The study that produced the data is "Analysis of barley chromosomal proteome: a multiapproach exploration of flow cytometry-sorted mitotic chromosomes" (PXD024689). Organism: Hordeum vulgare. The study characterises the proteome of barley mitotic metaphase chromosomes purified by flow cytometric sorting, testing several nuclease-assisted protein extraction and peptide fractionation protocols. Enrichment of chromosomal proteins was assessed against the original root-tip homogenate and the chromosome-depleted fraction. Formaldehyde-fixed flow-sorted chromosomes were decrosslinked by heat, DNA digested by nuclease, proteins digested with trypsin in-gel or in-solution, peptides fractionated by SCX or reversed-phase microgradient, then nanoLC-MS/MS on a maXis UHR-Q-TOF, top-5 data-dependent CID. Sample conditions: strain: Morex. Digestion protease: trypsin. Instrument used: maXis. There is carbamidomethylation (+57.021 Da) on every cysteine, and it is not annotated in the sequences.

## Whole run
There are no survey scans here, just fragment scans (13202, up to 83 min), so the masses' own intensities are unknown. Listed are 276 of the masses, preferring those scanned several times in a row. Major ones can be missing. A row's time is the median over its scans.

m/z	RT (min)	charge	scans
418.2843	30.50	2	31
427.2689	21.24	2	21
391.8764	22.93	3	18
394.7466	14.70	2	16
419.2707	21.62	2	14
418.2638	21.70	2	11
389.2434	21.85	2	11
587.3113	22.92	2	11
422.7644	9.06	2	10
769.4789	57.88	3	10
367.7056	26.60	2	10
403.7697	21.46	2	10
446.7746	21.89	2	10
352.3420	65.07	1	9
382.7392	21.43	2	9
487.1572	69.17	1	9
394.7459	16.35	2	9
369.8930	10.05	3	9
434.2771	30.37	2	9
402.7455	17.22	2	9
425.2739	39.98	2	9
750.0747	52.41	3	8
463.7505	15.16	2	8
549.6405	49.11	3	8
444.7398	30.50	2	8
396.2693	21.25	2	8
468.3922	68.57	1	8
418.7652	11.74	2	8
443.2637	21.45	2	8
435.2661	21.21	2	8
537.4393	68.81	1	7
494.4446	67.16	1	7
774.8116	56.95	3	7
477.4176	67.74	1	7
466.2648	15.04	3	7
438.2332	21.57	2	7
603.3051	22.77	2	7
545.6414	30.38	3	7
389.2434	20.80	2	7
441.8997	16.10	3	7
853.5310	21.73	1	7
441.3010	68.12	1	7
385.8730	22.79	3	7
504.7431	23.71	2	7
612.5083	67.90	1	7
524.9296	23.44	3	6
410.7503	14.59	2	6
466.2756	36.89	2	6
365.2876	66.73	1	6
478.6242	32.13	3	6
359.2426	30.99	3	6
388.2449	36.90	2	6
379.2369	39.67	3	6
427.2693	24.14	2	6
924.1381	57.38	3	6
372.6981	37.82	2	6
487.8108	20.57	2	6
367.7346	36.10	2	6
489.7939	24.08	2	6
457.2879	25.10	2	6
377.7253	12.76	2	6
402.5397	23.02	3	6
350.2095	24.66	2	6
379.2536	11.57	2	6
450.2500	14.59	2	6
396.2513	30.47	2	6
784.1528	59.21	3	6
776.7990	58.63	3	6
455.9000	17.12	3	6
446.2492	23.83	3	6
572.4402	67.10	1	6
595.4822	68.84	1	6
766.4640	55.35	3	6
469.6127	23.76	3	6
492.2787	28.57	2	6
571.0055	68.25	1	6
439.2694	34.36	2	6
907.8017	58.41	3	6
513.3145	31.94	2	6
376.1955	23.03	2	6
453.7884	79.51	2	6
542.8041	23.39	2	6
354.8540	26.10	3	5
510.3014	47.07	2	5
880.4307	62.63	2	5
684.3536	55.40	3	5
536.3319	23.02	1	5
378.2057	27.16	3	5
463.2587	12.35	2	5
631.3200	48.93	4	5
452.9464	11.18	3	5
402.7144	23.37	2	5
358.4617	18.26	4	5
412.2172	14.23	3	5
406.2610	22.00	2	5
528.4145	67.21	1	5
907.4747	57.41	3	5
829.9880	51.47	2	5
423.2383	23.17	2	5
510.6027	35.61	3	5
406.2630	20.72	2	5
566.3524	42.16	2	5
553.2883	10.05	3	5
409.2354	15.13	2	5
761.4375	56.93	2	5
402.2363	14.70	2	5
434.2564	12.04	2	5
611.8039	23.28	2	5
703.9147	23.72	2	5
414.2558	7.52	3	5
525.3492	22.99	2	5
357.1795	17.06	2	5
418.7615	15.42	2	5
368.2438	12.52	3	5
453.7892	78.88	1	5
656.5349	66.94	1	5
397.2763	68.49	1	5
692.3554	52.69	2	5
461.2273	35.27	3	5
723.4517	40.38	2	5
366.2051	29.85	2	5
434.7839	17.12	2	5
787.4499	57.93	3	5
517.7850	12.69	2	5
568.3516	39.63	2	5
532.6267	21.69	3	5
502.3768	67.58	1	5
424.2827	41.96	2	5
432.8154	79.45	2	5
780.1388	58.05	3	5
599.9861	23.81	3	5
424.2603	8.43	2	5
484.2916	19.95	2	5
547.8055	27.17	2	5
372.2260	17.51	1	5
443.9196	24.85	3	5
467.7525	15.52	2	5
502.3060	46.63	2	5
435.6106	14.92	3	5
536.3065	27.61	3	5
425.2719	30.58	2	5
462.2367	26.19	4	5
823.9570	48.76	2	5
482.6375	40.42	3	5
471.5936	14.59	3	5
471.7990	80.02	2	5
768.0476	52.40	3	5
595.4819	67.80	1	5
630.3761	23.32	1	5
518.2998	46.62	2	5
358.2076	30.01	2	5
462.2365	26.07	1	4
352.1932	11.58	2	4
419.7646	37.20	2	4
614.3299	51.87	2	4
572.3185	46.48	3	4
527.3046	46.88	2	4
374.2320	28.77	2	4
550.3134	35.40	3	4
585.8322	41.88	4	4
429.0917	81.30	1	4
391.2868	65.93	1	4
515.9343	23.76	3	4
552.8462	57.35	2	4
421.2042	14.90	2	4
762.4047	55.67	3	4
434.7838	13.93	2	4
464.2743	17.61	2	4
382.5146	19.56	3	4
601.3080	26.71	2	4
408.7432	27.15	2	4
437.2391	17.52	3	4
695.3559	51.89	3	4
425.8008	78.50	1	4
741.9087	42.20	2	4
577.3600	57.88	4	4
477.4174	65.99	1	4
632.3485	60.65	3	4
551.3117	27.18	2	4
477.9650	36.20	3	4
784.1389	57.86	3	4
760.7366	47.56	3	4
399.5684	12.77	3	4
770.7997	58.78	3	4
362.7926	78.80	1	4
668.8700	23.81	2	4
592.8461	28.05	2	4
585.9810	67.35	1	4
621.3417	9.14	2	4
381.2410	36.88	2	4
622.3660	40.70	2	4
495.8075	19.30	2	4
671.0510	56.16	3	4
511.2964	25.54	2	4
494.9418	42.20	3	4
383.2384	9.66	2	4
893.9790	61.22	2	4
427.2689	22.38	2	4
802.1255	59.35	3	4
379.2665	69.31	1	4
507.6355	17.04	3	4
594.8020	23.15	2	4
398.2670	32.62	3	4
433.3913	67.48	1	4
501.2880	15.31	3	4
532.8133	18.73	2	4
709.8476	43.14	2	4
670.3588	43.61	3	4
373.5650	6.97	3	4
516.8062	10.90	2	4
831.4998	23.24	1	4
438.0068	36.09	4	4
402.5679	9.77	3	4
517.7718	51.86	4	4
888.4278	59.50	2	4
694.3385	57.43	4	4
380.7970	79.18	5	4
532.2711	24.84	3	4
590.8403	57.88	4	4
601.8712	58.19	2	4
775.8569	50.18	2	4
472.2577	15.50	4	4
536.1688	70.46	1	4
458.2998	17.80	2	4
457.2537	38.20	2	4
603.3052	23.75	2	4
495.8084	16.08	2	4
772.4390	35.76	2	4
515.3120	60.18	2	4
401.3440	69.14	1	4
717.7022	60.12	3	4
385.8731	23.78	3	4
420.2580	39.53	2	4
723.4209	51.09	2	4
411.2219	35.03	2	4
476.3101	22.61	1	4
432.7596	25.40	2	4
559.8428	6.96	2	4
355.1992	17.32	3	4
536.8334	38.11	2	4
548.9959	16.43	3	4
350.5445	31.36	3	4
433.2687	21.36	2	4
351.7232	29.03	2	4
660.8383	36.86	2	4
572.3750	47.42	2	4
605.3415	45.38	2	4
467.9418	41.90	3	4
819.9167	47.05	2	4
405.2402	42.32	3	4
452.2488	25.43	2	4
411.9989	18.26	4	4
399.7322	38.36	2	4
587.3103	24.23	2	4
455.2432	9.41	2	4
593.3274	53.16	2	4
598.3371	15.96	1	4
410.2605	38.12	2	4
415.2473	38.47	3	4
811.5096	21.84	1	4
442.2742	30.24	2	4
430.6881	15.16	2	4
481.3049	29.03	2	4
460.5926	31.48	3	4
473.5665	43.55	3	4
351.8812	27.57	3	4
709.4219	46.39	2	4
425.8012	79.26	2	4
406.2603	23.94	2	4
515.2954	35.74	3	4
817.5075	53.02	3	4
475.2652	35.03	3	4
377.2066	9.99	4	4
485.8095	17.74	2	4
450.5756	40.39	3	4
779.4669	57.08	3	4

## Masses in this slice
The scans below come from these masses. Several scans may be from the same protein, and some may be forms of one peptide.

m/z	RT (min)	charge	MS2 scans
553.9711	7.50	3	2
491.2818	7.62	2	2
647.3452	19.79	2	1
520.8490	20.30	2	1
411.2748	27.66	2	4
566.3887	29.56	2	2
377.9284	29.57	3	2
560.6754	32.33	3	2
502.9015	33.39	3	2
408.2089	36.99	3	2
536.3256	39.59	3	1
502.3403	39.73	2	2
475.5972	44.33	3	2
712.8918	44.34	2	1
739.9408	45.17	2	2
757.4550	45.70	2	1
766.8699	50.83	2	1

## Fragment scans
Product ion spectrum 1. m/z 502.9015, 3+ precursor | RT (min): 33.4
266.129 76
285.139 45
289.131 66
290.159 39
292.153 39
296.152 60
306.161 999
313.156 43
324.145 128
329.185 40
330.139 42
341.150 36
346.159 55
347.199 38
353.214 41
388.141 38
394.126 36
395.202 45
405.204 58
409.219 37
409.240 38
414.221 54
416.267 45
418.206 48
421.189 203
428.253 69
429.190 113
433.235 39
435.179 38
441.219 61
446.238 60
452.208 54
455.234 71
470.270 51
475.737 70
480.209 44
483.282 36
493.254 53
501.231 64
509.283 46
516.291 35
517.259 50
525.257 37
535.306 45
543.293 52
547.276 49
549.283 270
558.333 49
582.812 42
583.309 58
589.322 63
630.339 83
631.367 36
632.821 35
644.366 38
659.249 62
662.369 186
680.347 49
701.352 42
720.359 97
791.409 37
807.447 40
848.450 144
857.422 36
Labelled peaks: 266.129 is QH internal; 296.152 is HW-CO internal; 306.161 is y2; 324.145 is HW internal; 394.126 is b3; 421.189 is y3; 429.190 is YQH internal; 452.208 is QHW internal; 493.254 is y7²⁺; 543.293 is WIKD internal; 549.283 is y4; 659.249 is b5; 662.369 is y5; 848.450 is y6
Interpretation: DDYQHWIKDMR
Chance of being right: 99%
Other possibilities: n/a
Protein: Uncharacterized protein (LOC123424686, A0A8I6WGR6)

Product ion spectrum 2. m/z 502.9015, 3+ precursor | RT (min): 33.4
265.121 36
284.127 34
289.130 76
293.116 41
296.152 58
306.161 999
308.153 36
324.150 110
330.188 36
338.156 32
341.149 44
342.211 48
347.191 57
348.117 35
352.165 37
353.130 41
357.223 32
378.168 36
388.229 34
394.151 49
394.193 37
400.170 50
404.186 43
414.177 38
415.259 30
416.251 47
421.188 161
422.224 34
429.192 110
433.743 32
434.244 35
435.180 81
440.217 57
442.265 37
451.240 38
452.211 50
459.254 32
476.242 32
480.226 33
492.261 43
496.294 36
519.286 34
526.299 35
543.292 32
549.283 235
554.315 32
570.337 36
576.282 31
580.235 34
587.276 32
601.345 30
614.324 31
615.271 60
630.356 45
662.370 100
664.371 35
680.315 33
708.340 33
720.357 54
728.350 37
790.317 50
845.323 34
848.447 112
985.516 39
Same precursor as scan 1 and at about the same time. Recurring here: that scan's y2, y3, y4, y5 and y6.
Labelled peaks: 289.130 is y2-NH3; 306.161 is y2; 421.188 is y3; 429.192 is YQH internal; 543.292 is WIKD internal; 549.283 is y4; 615.271 is YQHW internal; 662.370 is y5; 845.323 is b6; 848.447 is y6; 985.516 is y7
Interpretation: DDYQHWIKDMR
Chance of being right: 99%
Other possibilities: n/a
Protein: Uncharacterized protein (LOC123424686, A0A8I6WGR6)

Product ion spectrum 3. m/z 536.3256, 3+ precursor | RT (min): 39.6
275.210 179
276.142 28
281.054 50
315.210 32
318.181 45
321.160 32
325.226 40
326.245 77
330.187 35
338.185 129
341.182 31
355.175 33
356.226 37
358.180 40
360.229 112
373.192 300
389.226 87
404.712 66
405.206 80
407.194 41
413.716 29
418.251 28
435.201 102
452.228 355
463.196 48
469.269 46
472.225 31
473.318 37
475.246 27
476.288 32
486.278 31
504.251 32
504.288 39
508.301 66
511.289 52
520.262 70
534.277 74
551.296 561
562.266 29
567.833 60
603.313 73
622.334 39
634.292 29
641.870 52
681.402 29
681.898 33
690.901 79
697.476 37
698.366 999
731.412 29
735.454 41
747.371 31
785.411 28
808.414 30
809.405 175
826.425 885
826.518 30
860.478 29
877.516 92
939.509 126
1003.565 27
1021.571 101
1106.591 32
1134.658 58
Labelled peaks: 275.210 is y2; 326.245 is b3; 473.318 is b4; 511.289 is y9²⁺; 567.833 is y10²⁺; 681.402 is y5; 681.898 is y12-H2O²⁺; 690.901 is y12²⁺; 877.516 is y7; 1003.565 is y9-H2O; 1021.571 is y9; 1134.658 is y10
Interpretation: IIVFIGSPVKYDKK
Chance of being right: 90%
Other possibilities: n/a
Protein: 26S proteasome non-ATPase regulatory subunit 4 homolog (LOC123449176, A0A8I6Y0T7)
Looks chimeric with: MLQFVNYR (2+, m/z 535.78): 338.185 is y2; 373.192 is b3; 452.228 is y3; 520.262 is b4; 551.296 is y4; 698.366 is y5; 826.425 is y6; 939.509 is y7

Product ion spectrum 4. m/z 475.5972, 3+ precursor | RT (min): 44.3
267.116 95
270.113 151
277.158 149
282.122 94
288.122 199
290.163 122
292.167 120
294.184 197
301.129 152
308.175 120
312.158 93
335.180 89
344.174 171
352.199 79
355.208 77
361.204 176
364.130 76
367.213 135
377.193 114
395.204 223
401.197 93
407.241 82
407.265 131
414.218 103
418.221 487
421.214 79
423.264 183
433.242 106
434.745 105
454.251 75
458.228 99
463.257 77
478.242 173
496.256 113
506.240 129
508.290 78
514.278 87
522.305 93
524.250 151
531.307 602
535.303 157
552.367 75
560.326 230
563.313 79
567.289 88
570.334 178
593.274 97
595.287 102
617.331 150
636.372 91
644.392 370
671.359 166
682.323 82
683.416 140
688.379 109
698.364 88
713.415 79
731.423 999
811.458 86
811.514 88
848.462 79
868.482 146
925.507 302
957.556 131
Labelled peaks: 282.122 is GHS internal; 288.122 is AES internal; 308.175 is LGH internal; 344.174 is y2-NH3; 361.204 is y2; 395.204 is SLGH internal; 401.197 is y3-NH3; 418.221 is y3; 434.745 is y7²⁺; 454.251 is y8-H2O²⁺; 463.257 is y8²⁺; 514.278 is y4-NH3; 531.307 is y4; 563.313 is y10²⁺; 644.392 is y5; 713.415 is y6-H2O; 731.423 is y6; 868.482 is y7; 925.507 is y8
Interpretation: VAESLGHSILGWR
Chance of being right: 99%
Other possibilities: n/a
Protein: glutamate synthase (NADH) (LOC123444122, A0A8I6XND6)

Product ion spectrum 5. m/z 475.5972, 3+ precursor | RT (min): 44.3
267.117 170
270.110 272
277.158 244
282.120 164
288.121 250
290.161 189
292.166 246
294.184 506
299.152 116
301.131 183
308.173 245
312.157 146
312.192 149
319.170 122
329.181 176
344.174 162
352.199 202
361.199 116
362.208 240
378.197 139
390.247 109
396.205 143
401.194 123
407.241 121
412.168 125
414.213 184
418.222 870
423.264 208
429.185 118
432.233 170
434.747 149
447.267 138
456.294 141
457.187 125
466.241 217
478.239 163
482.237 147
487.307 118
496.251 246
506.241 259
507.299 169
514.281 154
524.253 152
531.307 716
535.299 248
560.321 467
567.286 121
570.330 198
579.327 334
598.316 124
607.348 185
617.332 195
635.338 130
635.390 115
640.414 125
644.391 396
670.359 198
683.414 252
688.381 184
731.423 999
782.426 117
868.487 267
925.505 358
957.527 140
Same precursor as scan 4 and at about the same time. Shared peaks include that scan's y2, y3, y4, y5, y6, y7, y7²⁺ and y8.
Labelled peaks: 270.110 is AES-H2O internal; 282.120 is GHS internal; 288.121 is AES internal; 308.173 is LGH internal; 344.174 is y2-NH3; 361.199 is y2; 401.194 is y3-NH3; 418.222 is y3; 434.747 is y7²⁺; 514.281 is y4-NH3; 531.307 is y4; 644.391 is y5; 731.423 is y6; 868.487 is y7; 925.505 is y8
Interpretation: VAESLGHSILGWR
Chance of being right: 99%
Other possibilities: n/a
Protein: glutamate synthase (NADH) (LOC123444122, A0A8I6XND6)

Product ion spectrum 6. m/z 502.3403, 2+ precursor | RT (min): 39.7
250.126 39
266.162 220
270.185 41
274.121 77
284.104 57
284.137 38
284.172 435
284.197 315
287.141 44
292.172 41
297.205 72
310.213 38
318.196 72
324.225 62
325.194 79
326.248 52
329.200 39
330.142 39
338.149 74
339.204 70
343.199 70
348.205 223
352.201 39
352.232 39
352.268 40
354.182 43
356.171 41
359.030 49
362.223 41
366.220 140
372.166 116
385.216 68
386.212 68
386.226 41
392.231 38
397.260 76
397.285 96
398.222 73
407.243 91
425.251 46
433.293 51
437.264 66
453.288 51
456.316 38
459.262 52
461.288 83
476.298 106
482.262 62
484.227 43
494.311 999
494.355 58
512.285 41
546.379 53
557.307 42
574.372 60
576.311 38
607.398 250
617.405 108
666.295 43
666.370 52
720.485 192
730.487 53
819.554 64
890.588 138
Labelled peaks: 266.162 is y2-H2O; 284.172 is y2; 284.197 is b3; 326.248 is VLL internal; 348.205 is PLH internal; 352.232 is y6-NH3²⁺; 397.260 is y3; 397.285 is b4; 461.288 is LPLH internal; 476.298 is y4-H2O; 494.311 is y4; 607.398 is y5; 720.485 is y6; 819.554 is y7; 890.588 is y8
Interpretation: IAVLLPLHK
Chance of being right: 99%
Other possibilities: n/a
Protein: Structural maintenance of chromosomes protein (LOC123445020, A0A287M5P6)

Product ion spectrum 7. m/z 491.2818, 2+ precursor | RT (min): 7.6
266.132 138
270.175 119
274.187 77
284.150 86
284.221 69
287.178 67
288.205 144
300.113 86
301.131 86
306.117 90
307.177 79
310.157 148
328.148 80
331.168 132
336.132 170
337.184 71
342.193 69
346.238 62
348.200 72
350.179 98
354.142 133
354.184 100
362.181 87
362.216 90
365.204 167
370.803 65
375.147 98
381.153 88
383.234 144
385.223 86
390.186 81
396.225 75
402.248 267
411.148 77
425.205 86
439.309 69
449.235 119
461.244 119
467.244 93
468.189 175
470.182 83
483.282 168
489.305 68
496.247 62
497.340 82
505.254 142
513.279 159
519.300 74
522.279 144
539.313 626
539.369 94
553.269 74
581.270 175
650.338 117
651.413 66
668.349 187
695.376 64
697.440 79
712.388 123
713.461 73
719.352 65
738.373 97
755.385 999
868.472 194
Labelled peaks: 288.205 is y2; 336.132 is SEH-H2O internal; 354.142 is SEH internal; 381.153 is EHN internal; 385.223 is y3-NH3; 402.248 is y3; 468.189 is SEHN internal; 522.279 is y4-NH3; 539.313 is y4; 650.338 is y5-H2O; 668.349 is y5; 755.385 is y6; 868.472 is y7
Interpretation: ILSEHNIR
Chance of being right: 99%
Other possibilities: n/a
Protein: CBS domain-containing protein (LOC123425381, A0A8I6XE69)

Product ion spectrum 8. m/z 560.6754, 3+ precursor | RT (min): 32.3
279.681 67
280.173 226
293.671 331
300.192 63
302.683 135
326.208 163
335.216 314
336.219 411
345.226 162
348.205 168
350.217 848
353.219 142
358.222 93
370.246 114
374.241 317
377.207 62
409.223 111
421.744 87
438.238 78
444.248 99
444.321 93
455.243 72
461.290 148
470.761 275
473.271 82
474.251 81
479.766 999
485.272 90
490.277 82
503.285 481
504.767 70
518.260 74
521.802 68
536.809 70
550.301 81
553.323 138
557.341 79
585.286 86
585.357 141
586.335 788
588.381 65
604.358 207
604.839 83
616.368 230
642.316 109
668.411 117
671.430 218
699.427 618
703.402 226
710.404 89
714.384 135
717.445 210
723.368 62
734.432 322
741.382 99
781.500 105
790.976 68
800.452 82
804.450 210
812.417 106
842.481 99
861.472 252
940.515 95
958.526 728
Labelled peaks: 300.192 is b3; 377.207 is b7-H2O²⁺; 444.321 is y4; 668.411 is y6; 734.432 is y13²⁺; 781.500 is y7; 790.976 is y14²⁺
Interpretation: VLSEKVDKLSHALIK
Chance of being right: 90%
Other possibilities: n/a
Protein: Structural maintenance of chromosomes protein (LOC123445020, A0A287M5P6)

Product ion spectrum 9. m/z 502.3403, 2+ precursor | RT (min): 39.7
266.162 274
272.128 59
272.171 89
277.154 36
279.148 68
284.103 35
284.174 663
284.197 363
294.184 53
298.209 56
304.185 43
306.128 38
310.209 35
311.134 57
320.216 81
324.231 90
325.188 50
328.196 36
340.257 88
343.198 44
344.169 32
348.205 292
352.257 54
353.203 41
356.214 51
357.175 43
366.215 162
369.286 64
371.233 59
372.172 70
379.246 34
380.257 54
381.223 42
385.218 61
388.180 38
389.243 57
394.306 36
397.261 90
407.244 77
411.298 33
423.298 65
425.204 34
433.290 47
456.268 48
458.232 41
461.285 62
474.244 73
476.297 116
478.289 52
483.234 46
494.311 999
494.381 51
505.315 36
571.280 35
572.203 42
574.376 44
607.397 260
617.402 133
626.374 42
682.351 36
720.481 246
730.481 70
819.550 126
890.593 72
The same precursor as scan 6 and at about the same time. Recurring here: that scan's b3, y2, y3, y4, y5, y6, y7 and y8.
Labelled peaks: 266.162 is y2-H2O; 284.174 is y2; 284.197 is b3; 324.231 is LLP internal; 348.205 is PLH internal; 379.246 is y3-H2O; 397.261 is y3; 423.298 is VLLP internal; 476.297 is y4-H2O; 494.311 is y4; 607.397 is y5; 720.481 is y6; 819.550 is y7; 890.593 is y8
Interpretation: IAVLLPLHK
Chance of being right: 99%
Other possibilities: n/a
Protein: Structural maintenance of chromosomes protein (LOC123445020, A0A287M5P6)

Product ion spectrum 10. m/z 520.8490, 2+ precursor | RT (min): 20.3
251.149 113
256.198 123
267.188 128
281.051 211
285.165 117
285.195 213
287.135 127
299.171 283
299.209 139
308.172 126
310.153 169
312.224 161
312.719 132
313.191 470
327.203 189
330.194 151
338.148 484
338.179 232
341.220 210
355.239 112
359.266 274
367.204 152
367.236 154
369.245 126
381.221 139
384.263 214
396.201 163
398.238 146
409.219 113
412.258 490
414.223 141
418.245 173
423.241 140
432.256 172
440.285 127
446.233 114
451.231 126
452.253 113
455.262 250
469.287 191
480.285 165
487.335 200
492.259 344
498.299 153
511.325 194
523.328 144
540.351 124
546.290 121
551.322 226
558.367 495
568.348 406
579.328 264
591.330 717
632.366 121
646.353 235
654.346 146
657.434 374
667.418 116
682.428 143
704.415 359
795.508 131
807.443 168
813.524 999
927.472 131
Labelled peaks: 267.188 is b3-H2O; 285.195 is b3; 299.171 is VAQ internal; 313.191 is AQL internal; 327.203 is GVVA internal; 341.220 is QLV internal; 359.266 is y3; 367.236 is b4-NH3; 384.263 is b4; 412.258 is VAQL internal; 487.335 is y4; 558.367 is y5; 657.434 is y6; 682.428 is b7; 795.508 is b8; 813.524 is y8
Interpretation: VKGVVAQLVK
Chance of being right: 99%
Other possibilities: n/a
Protein: Structural maintenance of chromosomes protein (LOC123445020, A0A287M5P6)

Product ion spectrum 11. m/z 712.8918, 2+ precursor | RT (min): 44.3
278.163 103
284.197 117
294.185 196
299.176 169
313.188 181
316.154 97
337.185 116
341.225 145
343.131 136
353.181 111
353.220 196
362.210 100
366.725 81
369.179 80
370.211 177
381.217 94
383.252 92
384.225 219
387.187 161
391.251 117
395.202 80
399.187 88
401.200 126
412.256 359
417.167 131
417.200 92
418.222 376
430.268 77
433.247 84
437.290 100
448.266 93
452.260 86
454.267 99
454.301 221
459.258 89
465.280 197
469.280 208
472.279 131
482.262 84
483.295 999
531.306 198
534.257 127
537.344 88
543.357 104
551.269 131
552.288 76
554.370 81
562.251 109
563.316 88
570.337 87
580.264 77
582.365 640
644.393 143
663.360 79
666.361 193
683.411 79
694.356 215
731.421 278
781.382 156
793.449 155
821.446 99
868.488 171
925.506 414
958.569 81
The same neutral mass as scan 4, in a different charge state and at about the same time. Shared peaks include that scan's y3, y4, y5, y6, y7, y8 and y10²⁺.
Labelled peaks: 284.197 is ILG internal; 369.179 is b4-H2O; 387.187 is b4; 401.200 is y3-NH3; 418.222 is y3; 482.262 is b5-H2O; 531.306 is y4; 563.316 is y10²⁺; 644.393 is y5; 663.360 is y12²⁺; 666.361 is a7; 694.356 is b7; 731.421 is y6; 781.382 is b8; 868.488 is y7; 925.506 is y8
Interpretation: VAESLGHSILGWR
Chance of being right: 99%
Other possibilities: n/a
Protein: glutamate synthase (NADH) (LOC123444122, A0A8I6XND6)

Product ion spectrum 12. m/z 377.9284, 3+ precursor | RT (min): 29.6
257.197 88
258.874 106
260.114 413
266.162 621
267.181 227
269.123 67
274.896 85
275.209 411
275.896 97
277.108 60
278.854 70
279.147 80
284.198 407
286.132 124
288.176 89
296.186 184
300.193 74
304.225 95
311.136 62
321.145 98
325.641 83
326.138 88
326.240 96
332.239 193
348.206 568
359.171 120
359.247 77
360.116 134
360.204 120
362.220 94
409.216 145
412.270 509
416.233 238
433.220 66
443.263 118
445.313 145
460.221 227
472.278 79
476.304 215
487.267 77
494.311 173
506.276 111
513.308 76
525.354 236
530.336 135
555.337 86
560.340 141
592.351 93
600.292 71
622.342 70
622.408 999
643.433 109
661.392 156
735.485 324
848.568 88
Relative to scan 6, this peptide measures about 128.10 Da heavier. Shared peaks include scan 6's b3. Shifted by that mass: that scan's y2 to 412.270 (y3 here), y3 to 525.354 (y4 here), y4 to 622.408 (y5 here), y5 to 735.485 (y6 here), y6 to 848.568 (y7 here).
Labelled peaks: 257.197 is y2-H2O; 275.209 is y2; 284.198 is b3; 348.206 is PLH internal; 412.270 is y3; 476.304 is PLHK internal; 525.354 is y4; 622.408 is y5; 735.485 is y6; 848.568 is y7
Interpretation: IAVLLPLHKK
Chance of being right: 99%
Other possibilities: n/a
Protein: Structural maintenance of chromosomes protein (LOC123445020, A0A287M5P6)

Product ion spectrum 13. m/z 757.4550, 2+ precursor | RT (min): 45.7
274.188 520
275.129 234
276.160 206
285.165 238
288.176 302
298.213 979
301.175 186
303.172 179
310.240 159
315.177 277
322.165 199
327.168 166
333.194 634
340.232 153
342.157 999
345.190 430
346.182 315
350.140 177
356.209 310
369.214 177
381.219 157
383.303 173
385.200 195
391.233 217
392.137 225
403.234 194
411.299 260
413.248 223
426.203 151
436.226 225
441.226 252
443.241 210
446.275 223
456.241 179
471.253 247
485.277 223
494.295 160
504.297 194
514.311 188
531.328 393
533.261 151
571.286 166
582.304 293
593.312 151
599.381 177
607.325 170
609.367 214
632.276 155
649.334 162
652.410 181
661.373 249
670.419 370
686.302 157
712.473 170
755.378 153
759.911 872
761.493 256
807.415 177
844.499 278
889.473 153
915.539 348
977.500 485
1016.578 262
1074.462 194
Labelled peaks: 274.188 is y2; 298.213 is b3; 383.303 is a4; 403.234 is y3; 411.299 is b4; 514.311 is y4-NH3; 531.328 is y4; 599.381 is b6; 652.410 is b7-H2O; 670.419 is b7; 844.499 is y7; 915.539 is y8; 1016.578 is y9
Interpretation: LIALSTAALEKEVR
Chance of being right: 99%
Other possibilities: n/a
Protein: glutamate synthase (NADH) (LOC123444122, A0A8I6XND6)

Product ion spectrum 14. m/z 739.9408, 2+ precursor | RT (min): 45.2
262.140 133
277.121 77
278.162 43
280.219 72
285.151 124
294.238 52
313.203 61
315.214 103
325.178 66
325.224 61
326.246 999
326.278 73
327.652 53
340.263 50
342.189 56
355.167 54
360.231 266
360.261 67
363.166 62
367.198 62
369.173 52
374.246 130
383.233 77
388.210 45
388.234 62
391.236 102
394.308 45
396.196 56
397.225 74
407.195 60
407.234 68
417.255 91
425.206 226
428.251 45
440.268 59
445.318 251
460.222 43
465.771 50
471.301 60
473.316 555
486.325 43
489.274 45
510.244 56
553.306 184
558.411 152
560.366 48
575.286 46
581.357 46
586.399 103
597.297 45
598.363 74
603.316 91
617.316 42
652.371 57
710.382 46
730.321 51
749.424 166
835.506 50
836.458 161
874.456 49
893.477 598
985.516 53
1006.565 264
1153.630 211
Against scan 3, the neutral mass is about 128.09 Da lighter. Shared peaks include scan 3's b3 and b4. Shifted by that mass: that scan's y5 to 553.306 (y4 here), y7 to 749.424 (y6 here), y9 to 893.477 (y8 here), y10 to 1006.565 (y9 here).
Labelled peaks: 262.140 is y2; 325.224 is PVK internal; 326.246 is b3; 360.231 is IVF internal; 391.236 is VKY internal; 407.195 is y3-H2O; 417.255 is VFIG internal; 425.206 is y3; 445.318 is a4; 473.316 is b4; 553.306 is y4; 586.399 is b5; 603.316 is PVKYD internal; 652.371 is y5; 749.424 is y6; 836.458 is y7; 893.477 is y8; 1006.565 is y9; 1153.630 is y10
Interpretation: IIVFIGSPVKYDK
Chance of being right: 99%
Other possibilities: n/a
Protein: 26S proteasome non-ATPase regulatory subunit 4 homolog (LOC123449176, A0A8I6Y0T7)

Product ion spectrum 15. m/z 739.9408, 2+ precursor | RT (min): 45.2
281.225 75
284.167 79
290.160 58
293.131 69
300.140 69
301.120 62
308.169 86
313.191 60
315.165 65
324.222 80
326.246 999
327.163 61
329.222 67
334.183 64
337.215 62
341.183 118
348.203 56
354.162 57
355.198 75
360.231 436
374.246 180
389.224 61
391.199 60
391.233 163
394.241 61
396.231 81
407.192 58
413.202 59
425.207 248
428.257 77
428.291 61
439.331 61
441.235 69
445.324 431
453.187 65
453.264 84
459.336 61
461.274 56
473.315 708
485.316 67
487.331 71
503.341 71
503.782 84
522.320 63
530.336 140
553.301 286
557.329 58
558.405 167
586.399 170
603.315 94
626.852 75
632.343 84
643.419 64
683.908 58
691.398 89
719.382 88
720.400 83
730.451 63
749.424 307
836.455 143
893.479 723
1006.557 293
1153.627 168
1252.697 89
Same precursor as scan 14 and at about the same time. Shared peaks include scan 14's b5, y3, y4, y6, y7, y8, y9 and y10.
Labelled peaks: 326.246 is b3; 341.183 is GSPV internal; 355.198 is IGSP internal; 360.231 is IVF internal; 391.233 is VKY internal; 407.192 is y3-H2O; 425.207 is y3; 473.315 is b4; 503.782 is y9²⁺; 553.301 is y4; 558.405 is a5; 586.399 is b5; 603.315 is PVKYD internal; 626.852 is y11²⁺; 643.419 is b6; 730.451 is b7; 749.424 is y6; 836.455 is y7; 893.479 is y8; 1006.557 is y9; 1153.627 is y10; 1252.697 is y11
Interpretation: IIVFIGSPVKYDK
Chance of being right: 99%
Other possibilities: n/a
Protein: 26S proteasome non-ATPase regulatory subunit 4 homolog (LOC123449176, A0A8I6Y0T7)

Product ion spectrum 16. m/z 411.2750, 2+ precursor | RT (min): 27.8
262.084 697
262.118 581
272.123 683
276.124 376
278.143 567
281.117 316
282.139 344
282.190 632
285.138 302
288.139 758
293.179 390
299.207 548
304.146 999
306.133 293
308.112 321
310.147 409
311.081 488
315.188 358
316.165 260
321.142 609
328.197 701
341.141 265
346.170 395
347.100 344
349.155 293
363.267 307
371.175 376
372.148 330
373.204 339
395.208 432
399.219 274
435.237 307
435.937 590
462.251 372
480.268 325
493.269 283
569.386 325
Labelled peaks: none
Interpretation: no confident match

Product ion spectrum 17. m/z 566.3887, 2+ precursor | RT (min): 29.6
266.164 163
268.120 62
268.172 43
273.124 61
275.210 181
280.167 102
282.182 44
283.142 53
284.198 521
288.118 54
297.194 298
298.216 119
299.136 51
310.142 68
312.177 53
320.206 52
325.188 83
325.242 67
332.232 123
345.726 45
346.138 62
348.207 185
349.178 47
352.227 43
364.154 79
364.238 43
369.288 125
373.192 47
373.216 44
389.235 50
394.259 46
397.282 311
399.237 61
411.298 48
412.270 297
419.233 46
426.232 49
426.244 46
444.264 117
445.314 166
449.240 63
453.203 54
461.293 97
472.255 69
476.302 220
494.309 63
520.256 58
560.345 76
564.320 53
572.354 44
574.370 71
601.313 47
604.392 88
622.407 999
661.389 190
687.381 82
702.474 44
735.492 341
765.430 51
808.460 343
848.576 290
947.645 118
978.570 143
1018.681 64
Same neutral mass as scan 12, at another charge and at about the same time. The peaks in common include scan 12's b3, y2, y3, y5, y6 and y7.
Labelled peaks: 275.210 is y2; 284.198 is b3; 348.207 is PLH internal; 369.288 is a4; 394.259 is y3-H2O; 397.282 is b4; 412.270 is y3; 461.293 is LPLH internal; 476.302 is PLHK internal; 622.407 is y5; 735.492 is y6; 848.576 is y7; 947.645 is y8; 1018.681 is y9
Interpretation: IAVLLPLHKK
Chance of being right: 99%
Other possibilities: n/a
Protein: Structural maintenance of chromosomes protein (LOC123445020, A0A287M5P6)

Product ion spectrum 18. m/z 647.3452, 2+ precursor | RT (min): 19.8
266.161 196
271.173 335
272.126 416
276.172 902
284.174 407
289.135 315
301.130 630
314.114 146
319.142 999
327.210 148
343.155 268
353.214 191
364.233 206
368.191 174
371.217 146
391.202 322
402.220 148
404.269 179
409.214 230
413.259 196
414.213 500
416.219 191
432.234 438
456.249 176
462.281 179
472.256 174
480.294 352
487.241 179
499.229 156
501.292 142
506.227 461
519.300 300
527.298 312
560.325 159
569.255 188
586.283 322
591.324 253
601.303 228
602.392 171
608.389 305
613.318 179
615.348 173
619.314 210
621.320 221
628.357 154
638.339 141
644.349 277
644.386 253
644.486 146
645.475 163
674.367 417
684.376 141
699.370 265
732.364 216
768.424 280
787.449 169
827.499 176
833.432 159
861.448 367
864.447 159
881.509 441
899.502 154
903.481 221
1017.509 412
Labelled peaks: none
Interpretation: no reliable match
Several fragments fit a peptide of similar m/z: INWLCKPVHK (2+, m/z 647.86): 284.174 is y2; 414.213 is b3; 480.294 is y4; 527.298 is b4; 608.389 is y5; 881.509 is y7

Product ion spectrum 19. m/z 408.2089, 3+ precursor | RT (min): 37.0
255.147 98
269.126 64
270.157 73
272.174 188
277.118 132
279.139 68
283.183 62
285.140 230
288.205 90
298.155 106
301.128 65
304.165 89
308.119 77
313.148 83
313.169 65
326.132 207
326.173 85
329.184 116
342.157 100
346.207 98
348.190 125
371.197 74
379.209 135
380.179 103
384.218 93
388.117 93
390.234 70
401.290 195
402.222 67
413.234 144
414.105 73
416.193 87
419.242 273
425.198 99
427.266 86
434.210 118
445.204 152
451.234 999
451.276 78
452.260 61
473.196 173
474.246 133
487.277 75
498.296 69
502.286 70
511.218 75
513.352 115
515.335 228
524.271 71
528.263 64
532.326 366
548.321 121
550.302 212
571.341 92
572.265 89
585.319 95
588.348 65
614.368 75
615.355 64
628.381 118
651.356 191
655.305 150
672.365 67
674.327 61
Labelled peaks: 304.165 is y2; 308.119 is b3-H2O; 326.132 is b3; 326.173 is y5²⁺; 342.157 is GHF internal; 434.210 is y3-NH3; 445.204 is a4; 451.234 is y3; 473.196 is b4; 550.302 is y4; 572.265 is b5; 651.356 is y5; 655.305 is b6-H2O
Interpretation: MGHFVTVFER
Chance of being right: 99%
Other possibilities: n/a
Protein: glutamate synthase (NADH) (LOC123444122, A0A8I6XND6)

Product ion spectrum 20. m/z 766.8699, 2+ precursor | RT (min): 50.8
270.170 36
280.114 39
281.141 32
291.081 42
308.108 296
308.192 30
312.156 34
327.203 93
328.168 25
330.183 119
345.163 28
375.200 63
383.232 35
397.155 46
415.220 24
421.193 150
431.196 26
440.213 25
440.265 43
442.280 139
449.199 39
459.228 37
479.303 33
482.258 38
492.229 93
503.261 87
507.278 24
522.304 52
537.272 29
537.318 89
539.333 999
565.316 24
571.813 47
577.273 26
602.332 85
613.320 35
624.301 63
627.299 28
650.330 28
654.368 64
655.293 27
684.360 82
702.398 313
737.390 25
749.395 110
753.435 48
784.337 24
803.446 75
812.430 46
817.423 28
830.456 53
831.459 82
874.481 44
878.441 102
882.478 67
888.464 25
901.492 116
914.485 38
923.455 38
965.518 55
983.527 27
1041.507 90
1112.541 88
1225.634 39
Labelled peaks: 280.114 is a2; 308.108 is b2; 345.163 is CIA internal; 375.200 is y3; 421.193 is b3; 492.229 is b4; 503.261 is y4; 602.332 is y5; 613.320 is y10²⁺; 627.299 is a5; 655.293 is b5; 749.395 is y6; 784.337 is b6; 878.441 is y7; 1041.507 is y8; 1112.541 is y9; 1225.634 is y10
Interpretation: FCIAYEFVQAER
Chance of being right: 99%
Other possibilities: n/a
Protein: Structural maintenance of chromosomes protein (LOC123445020, A0A287M5P6)

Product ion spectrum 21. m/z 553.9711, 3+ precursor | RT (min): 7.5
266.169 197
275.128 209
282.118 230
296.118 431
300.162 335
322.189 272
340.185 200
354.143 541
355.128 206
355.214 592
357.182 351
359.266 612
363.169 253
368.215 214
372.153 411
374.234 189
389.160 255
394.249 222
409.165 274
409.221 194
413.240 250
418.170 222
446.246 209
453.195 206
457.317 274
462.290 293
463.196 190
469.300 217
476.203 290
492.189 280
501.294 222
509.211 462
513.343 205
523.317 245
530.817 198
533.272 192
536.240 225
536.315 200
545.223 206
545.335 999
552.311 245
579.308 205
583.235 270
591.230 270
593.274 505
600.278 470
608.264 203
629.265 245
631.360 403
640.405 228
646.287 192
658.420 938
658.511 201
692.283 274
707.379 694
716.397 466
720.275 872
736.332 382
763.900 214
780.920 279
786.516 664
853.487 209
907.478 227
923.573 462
Labelled peaks: 354.143 is EQN-H2O internal; 357.182 is b3; 359.266 is y3; 372.153 is EQN internal; 413.240 is LGEL internal; 462.290 is y8²⁺; 530.817 is y9²⁺; 545.335 is y5; 583.235 is b5-NH3; 600.278 is b5; 640.405 is y6-H2O; 658.420 is y6; 707.379 is y12-H2O²⁺; 716.397 is y12²⁺; 780.920 is y13²⁺; 786.516 is y7; 923.573 is y8
Interpretation: VEQNEHHKLGELVK
Chance of being right: 99%
Other possibilities: n/a
Protein: Structural maintenance of chromosomes protein (LOC123445020, A0A287M5P6)

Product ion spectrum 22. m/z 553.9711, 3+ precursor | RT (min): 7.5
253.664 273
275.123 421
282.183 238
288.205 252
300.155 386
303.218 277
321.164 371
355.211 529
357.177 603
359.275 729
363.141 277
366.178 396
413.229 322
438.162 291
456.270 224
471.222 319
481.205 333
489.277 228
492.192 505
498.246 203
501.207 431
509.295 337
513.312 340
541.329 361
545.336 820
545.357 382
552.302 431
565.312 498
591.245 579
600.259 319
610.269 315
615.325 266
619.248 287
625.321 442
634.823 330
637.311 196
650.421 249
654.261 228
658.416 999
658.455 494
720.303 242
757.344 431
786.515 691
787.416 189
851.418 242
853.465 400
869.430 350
Same precursor as scan 21 and at about the same time. Recurring here: that scan's b3, y5, y6 and y7.
Labelled peaks: 300.155 is LGE internal; 357.177 is b3; 471.222 is b4; 545.336 is y5; 600.259 is b5; 658.416 is y6; 720.303 is b6-NH3; 786.515 is y7
Interpretation: VEQNEHHKLGELVK
Chance of being right: 90%
Other possibilities: n/a
Protein: Structural maintenance of chromosomes protein (LOC123445020, A0A287M5P6)

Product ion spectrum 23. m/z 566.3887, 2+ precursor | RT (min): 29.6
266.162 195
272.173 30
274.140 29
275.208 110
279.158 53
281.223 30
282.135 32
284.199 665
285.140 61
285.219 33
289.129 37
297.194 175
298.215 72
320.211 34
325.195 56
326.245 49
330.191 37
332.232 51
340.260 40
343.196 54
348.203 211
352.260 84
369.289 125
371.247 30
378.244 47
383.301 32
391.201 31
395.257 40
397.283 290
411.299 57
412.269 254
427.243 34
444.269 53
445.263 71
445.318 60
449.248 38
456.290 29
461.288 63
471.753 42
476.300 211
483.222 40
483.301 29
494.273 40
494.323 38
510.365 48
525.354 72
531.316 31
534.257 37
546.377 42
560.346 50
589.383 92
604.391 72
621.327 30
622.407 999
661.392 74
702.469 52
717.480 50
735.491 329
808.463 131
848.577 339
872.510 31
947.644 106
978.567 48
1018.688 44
The same precursor as scan 17 and at about the same time. Recurring here: that scan's b4, y2, y3, y5, y6, y7, y8 and y9.
Labelled peaks: 266.162 is HK internal; 275.208 is y2; 284.199 is b3; 326.245 is VLL internal; 348.203 is PLH internal; 369.289 is a4; 397.283 is b4; 412.269 is y3; 461.288 is LPLH internal; 476.300 is PLHK internal; 510.365 is b5; 525.354 is y4; 622.407 is y5; 735.491 is y6; 848.577 is y7; 947.644 is y8; 1018.688 is y9
Interpretation: IAVLLPLHKK
Chance of being right: 99%
Other possibilities: n/a
Protein: Structural maintenance of chromosomes protein (LOC123445020, A0A287M5P6)

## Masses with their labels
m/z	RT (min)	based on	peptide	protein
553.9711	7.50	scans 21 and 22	VEQNEHHKLGELVK	Structural maintenance of chromosomes protein (A0A287M5P6)
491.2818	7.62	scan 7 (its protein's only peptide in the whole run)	ILSEHNIR	CBS domain-containing protein (A0A8I6XE69) (rests on one peptide)
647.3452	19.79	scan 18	not assigned	-
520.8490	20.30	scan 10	VKGVVAQLVK	Structural maintenance of chromosomes protein (A0A287M5P6)
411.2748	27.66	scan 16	not assigned	-
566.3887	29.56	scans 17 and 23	IAVLLPLHKK	Structural maintenance of chromosomes protein (A0A287M5P6)
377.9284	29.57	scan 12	IAVLLPLHKK	Structural maintenance of chromosomes protein (A0A287M5P6)
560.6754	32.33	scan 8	VLSEKVDKLSHALIK	Structural maintenance of chromosomes protein (A0A287M5P6)
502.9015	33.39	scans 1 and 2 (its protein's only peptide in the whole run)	DDYQHWIKDMR	Uncharacterized protein (A0A8I6WGR6) (rests on one peptide)
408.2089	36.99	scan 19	MGHFVTVFER	glutamate synthase (NADH) (A0A8I6XND6)
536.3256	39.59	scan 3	IIVFIGSPVKYDKK	26S proteasome non-ATPase regulatory subunit 4 homolog (A0A8I6Y0T7)
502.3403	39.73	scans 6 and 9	IAVLLPLHK	Structural maintenance of chromosomes protein (A0A287M5P6)
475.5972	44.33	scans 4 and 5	VAESLGHSILGWR	glutamate synthase (NADH) (A0A8I6XND6)
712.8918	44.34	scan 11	VAESLGHSILGWR	glutamate synthase (NADH) (A0A8I6XND6)
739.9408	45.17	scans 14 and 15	IIVFIGSPVKYDK	26S proteasome non-ATPase regulatory subunit 4 homolog (A0A8I6Y0T7)
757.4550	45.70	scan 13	LIALSTAALEKEVR	glutamate synthase (NADH) (A0A8I6XND6)
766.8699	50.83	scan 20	FCIAYEFVQAER	Structural maintenance of chromosomes protein (A0A287M5P6)

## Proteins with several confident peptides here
- Scans 3, 14 and 15: 2 peptides of 26S proteasome non-ATPase regulatory subunit 4 homolog (LOC123449176, A0A8I6Y0T7). These scans cover residues 110-123 of its 400 residues.
- Scans 4, 5, 11, 13 and 19: 3 peptides of glutamate synthase (NADH) (LOC123444122, A0A8I6XND6). These scans cover residues 191-203, 1354-1367 and 1819-1828 of its 2158 residues.
- Scans 6, 8, 9, 10, 12, 17, 20, 21, 22 and 23: 6 peptides of Structural maintenance of chromosomes protein (LOC123445020, A0A287M5P6). These scans cover residues 233-244, 298-312, 520-529, 700-709 and 731-744 of its 1175 residues.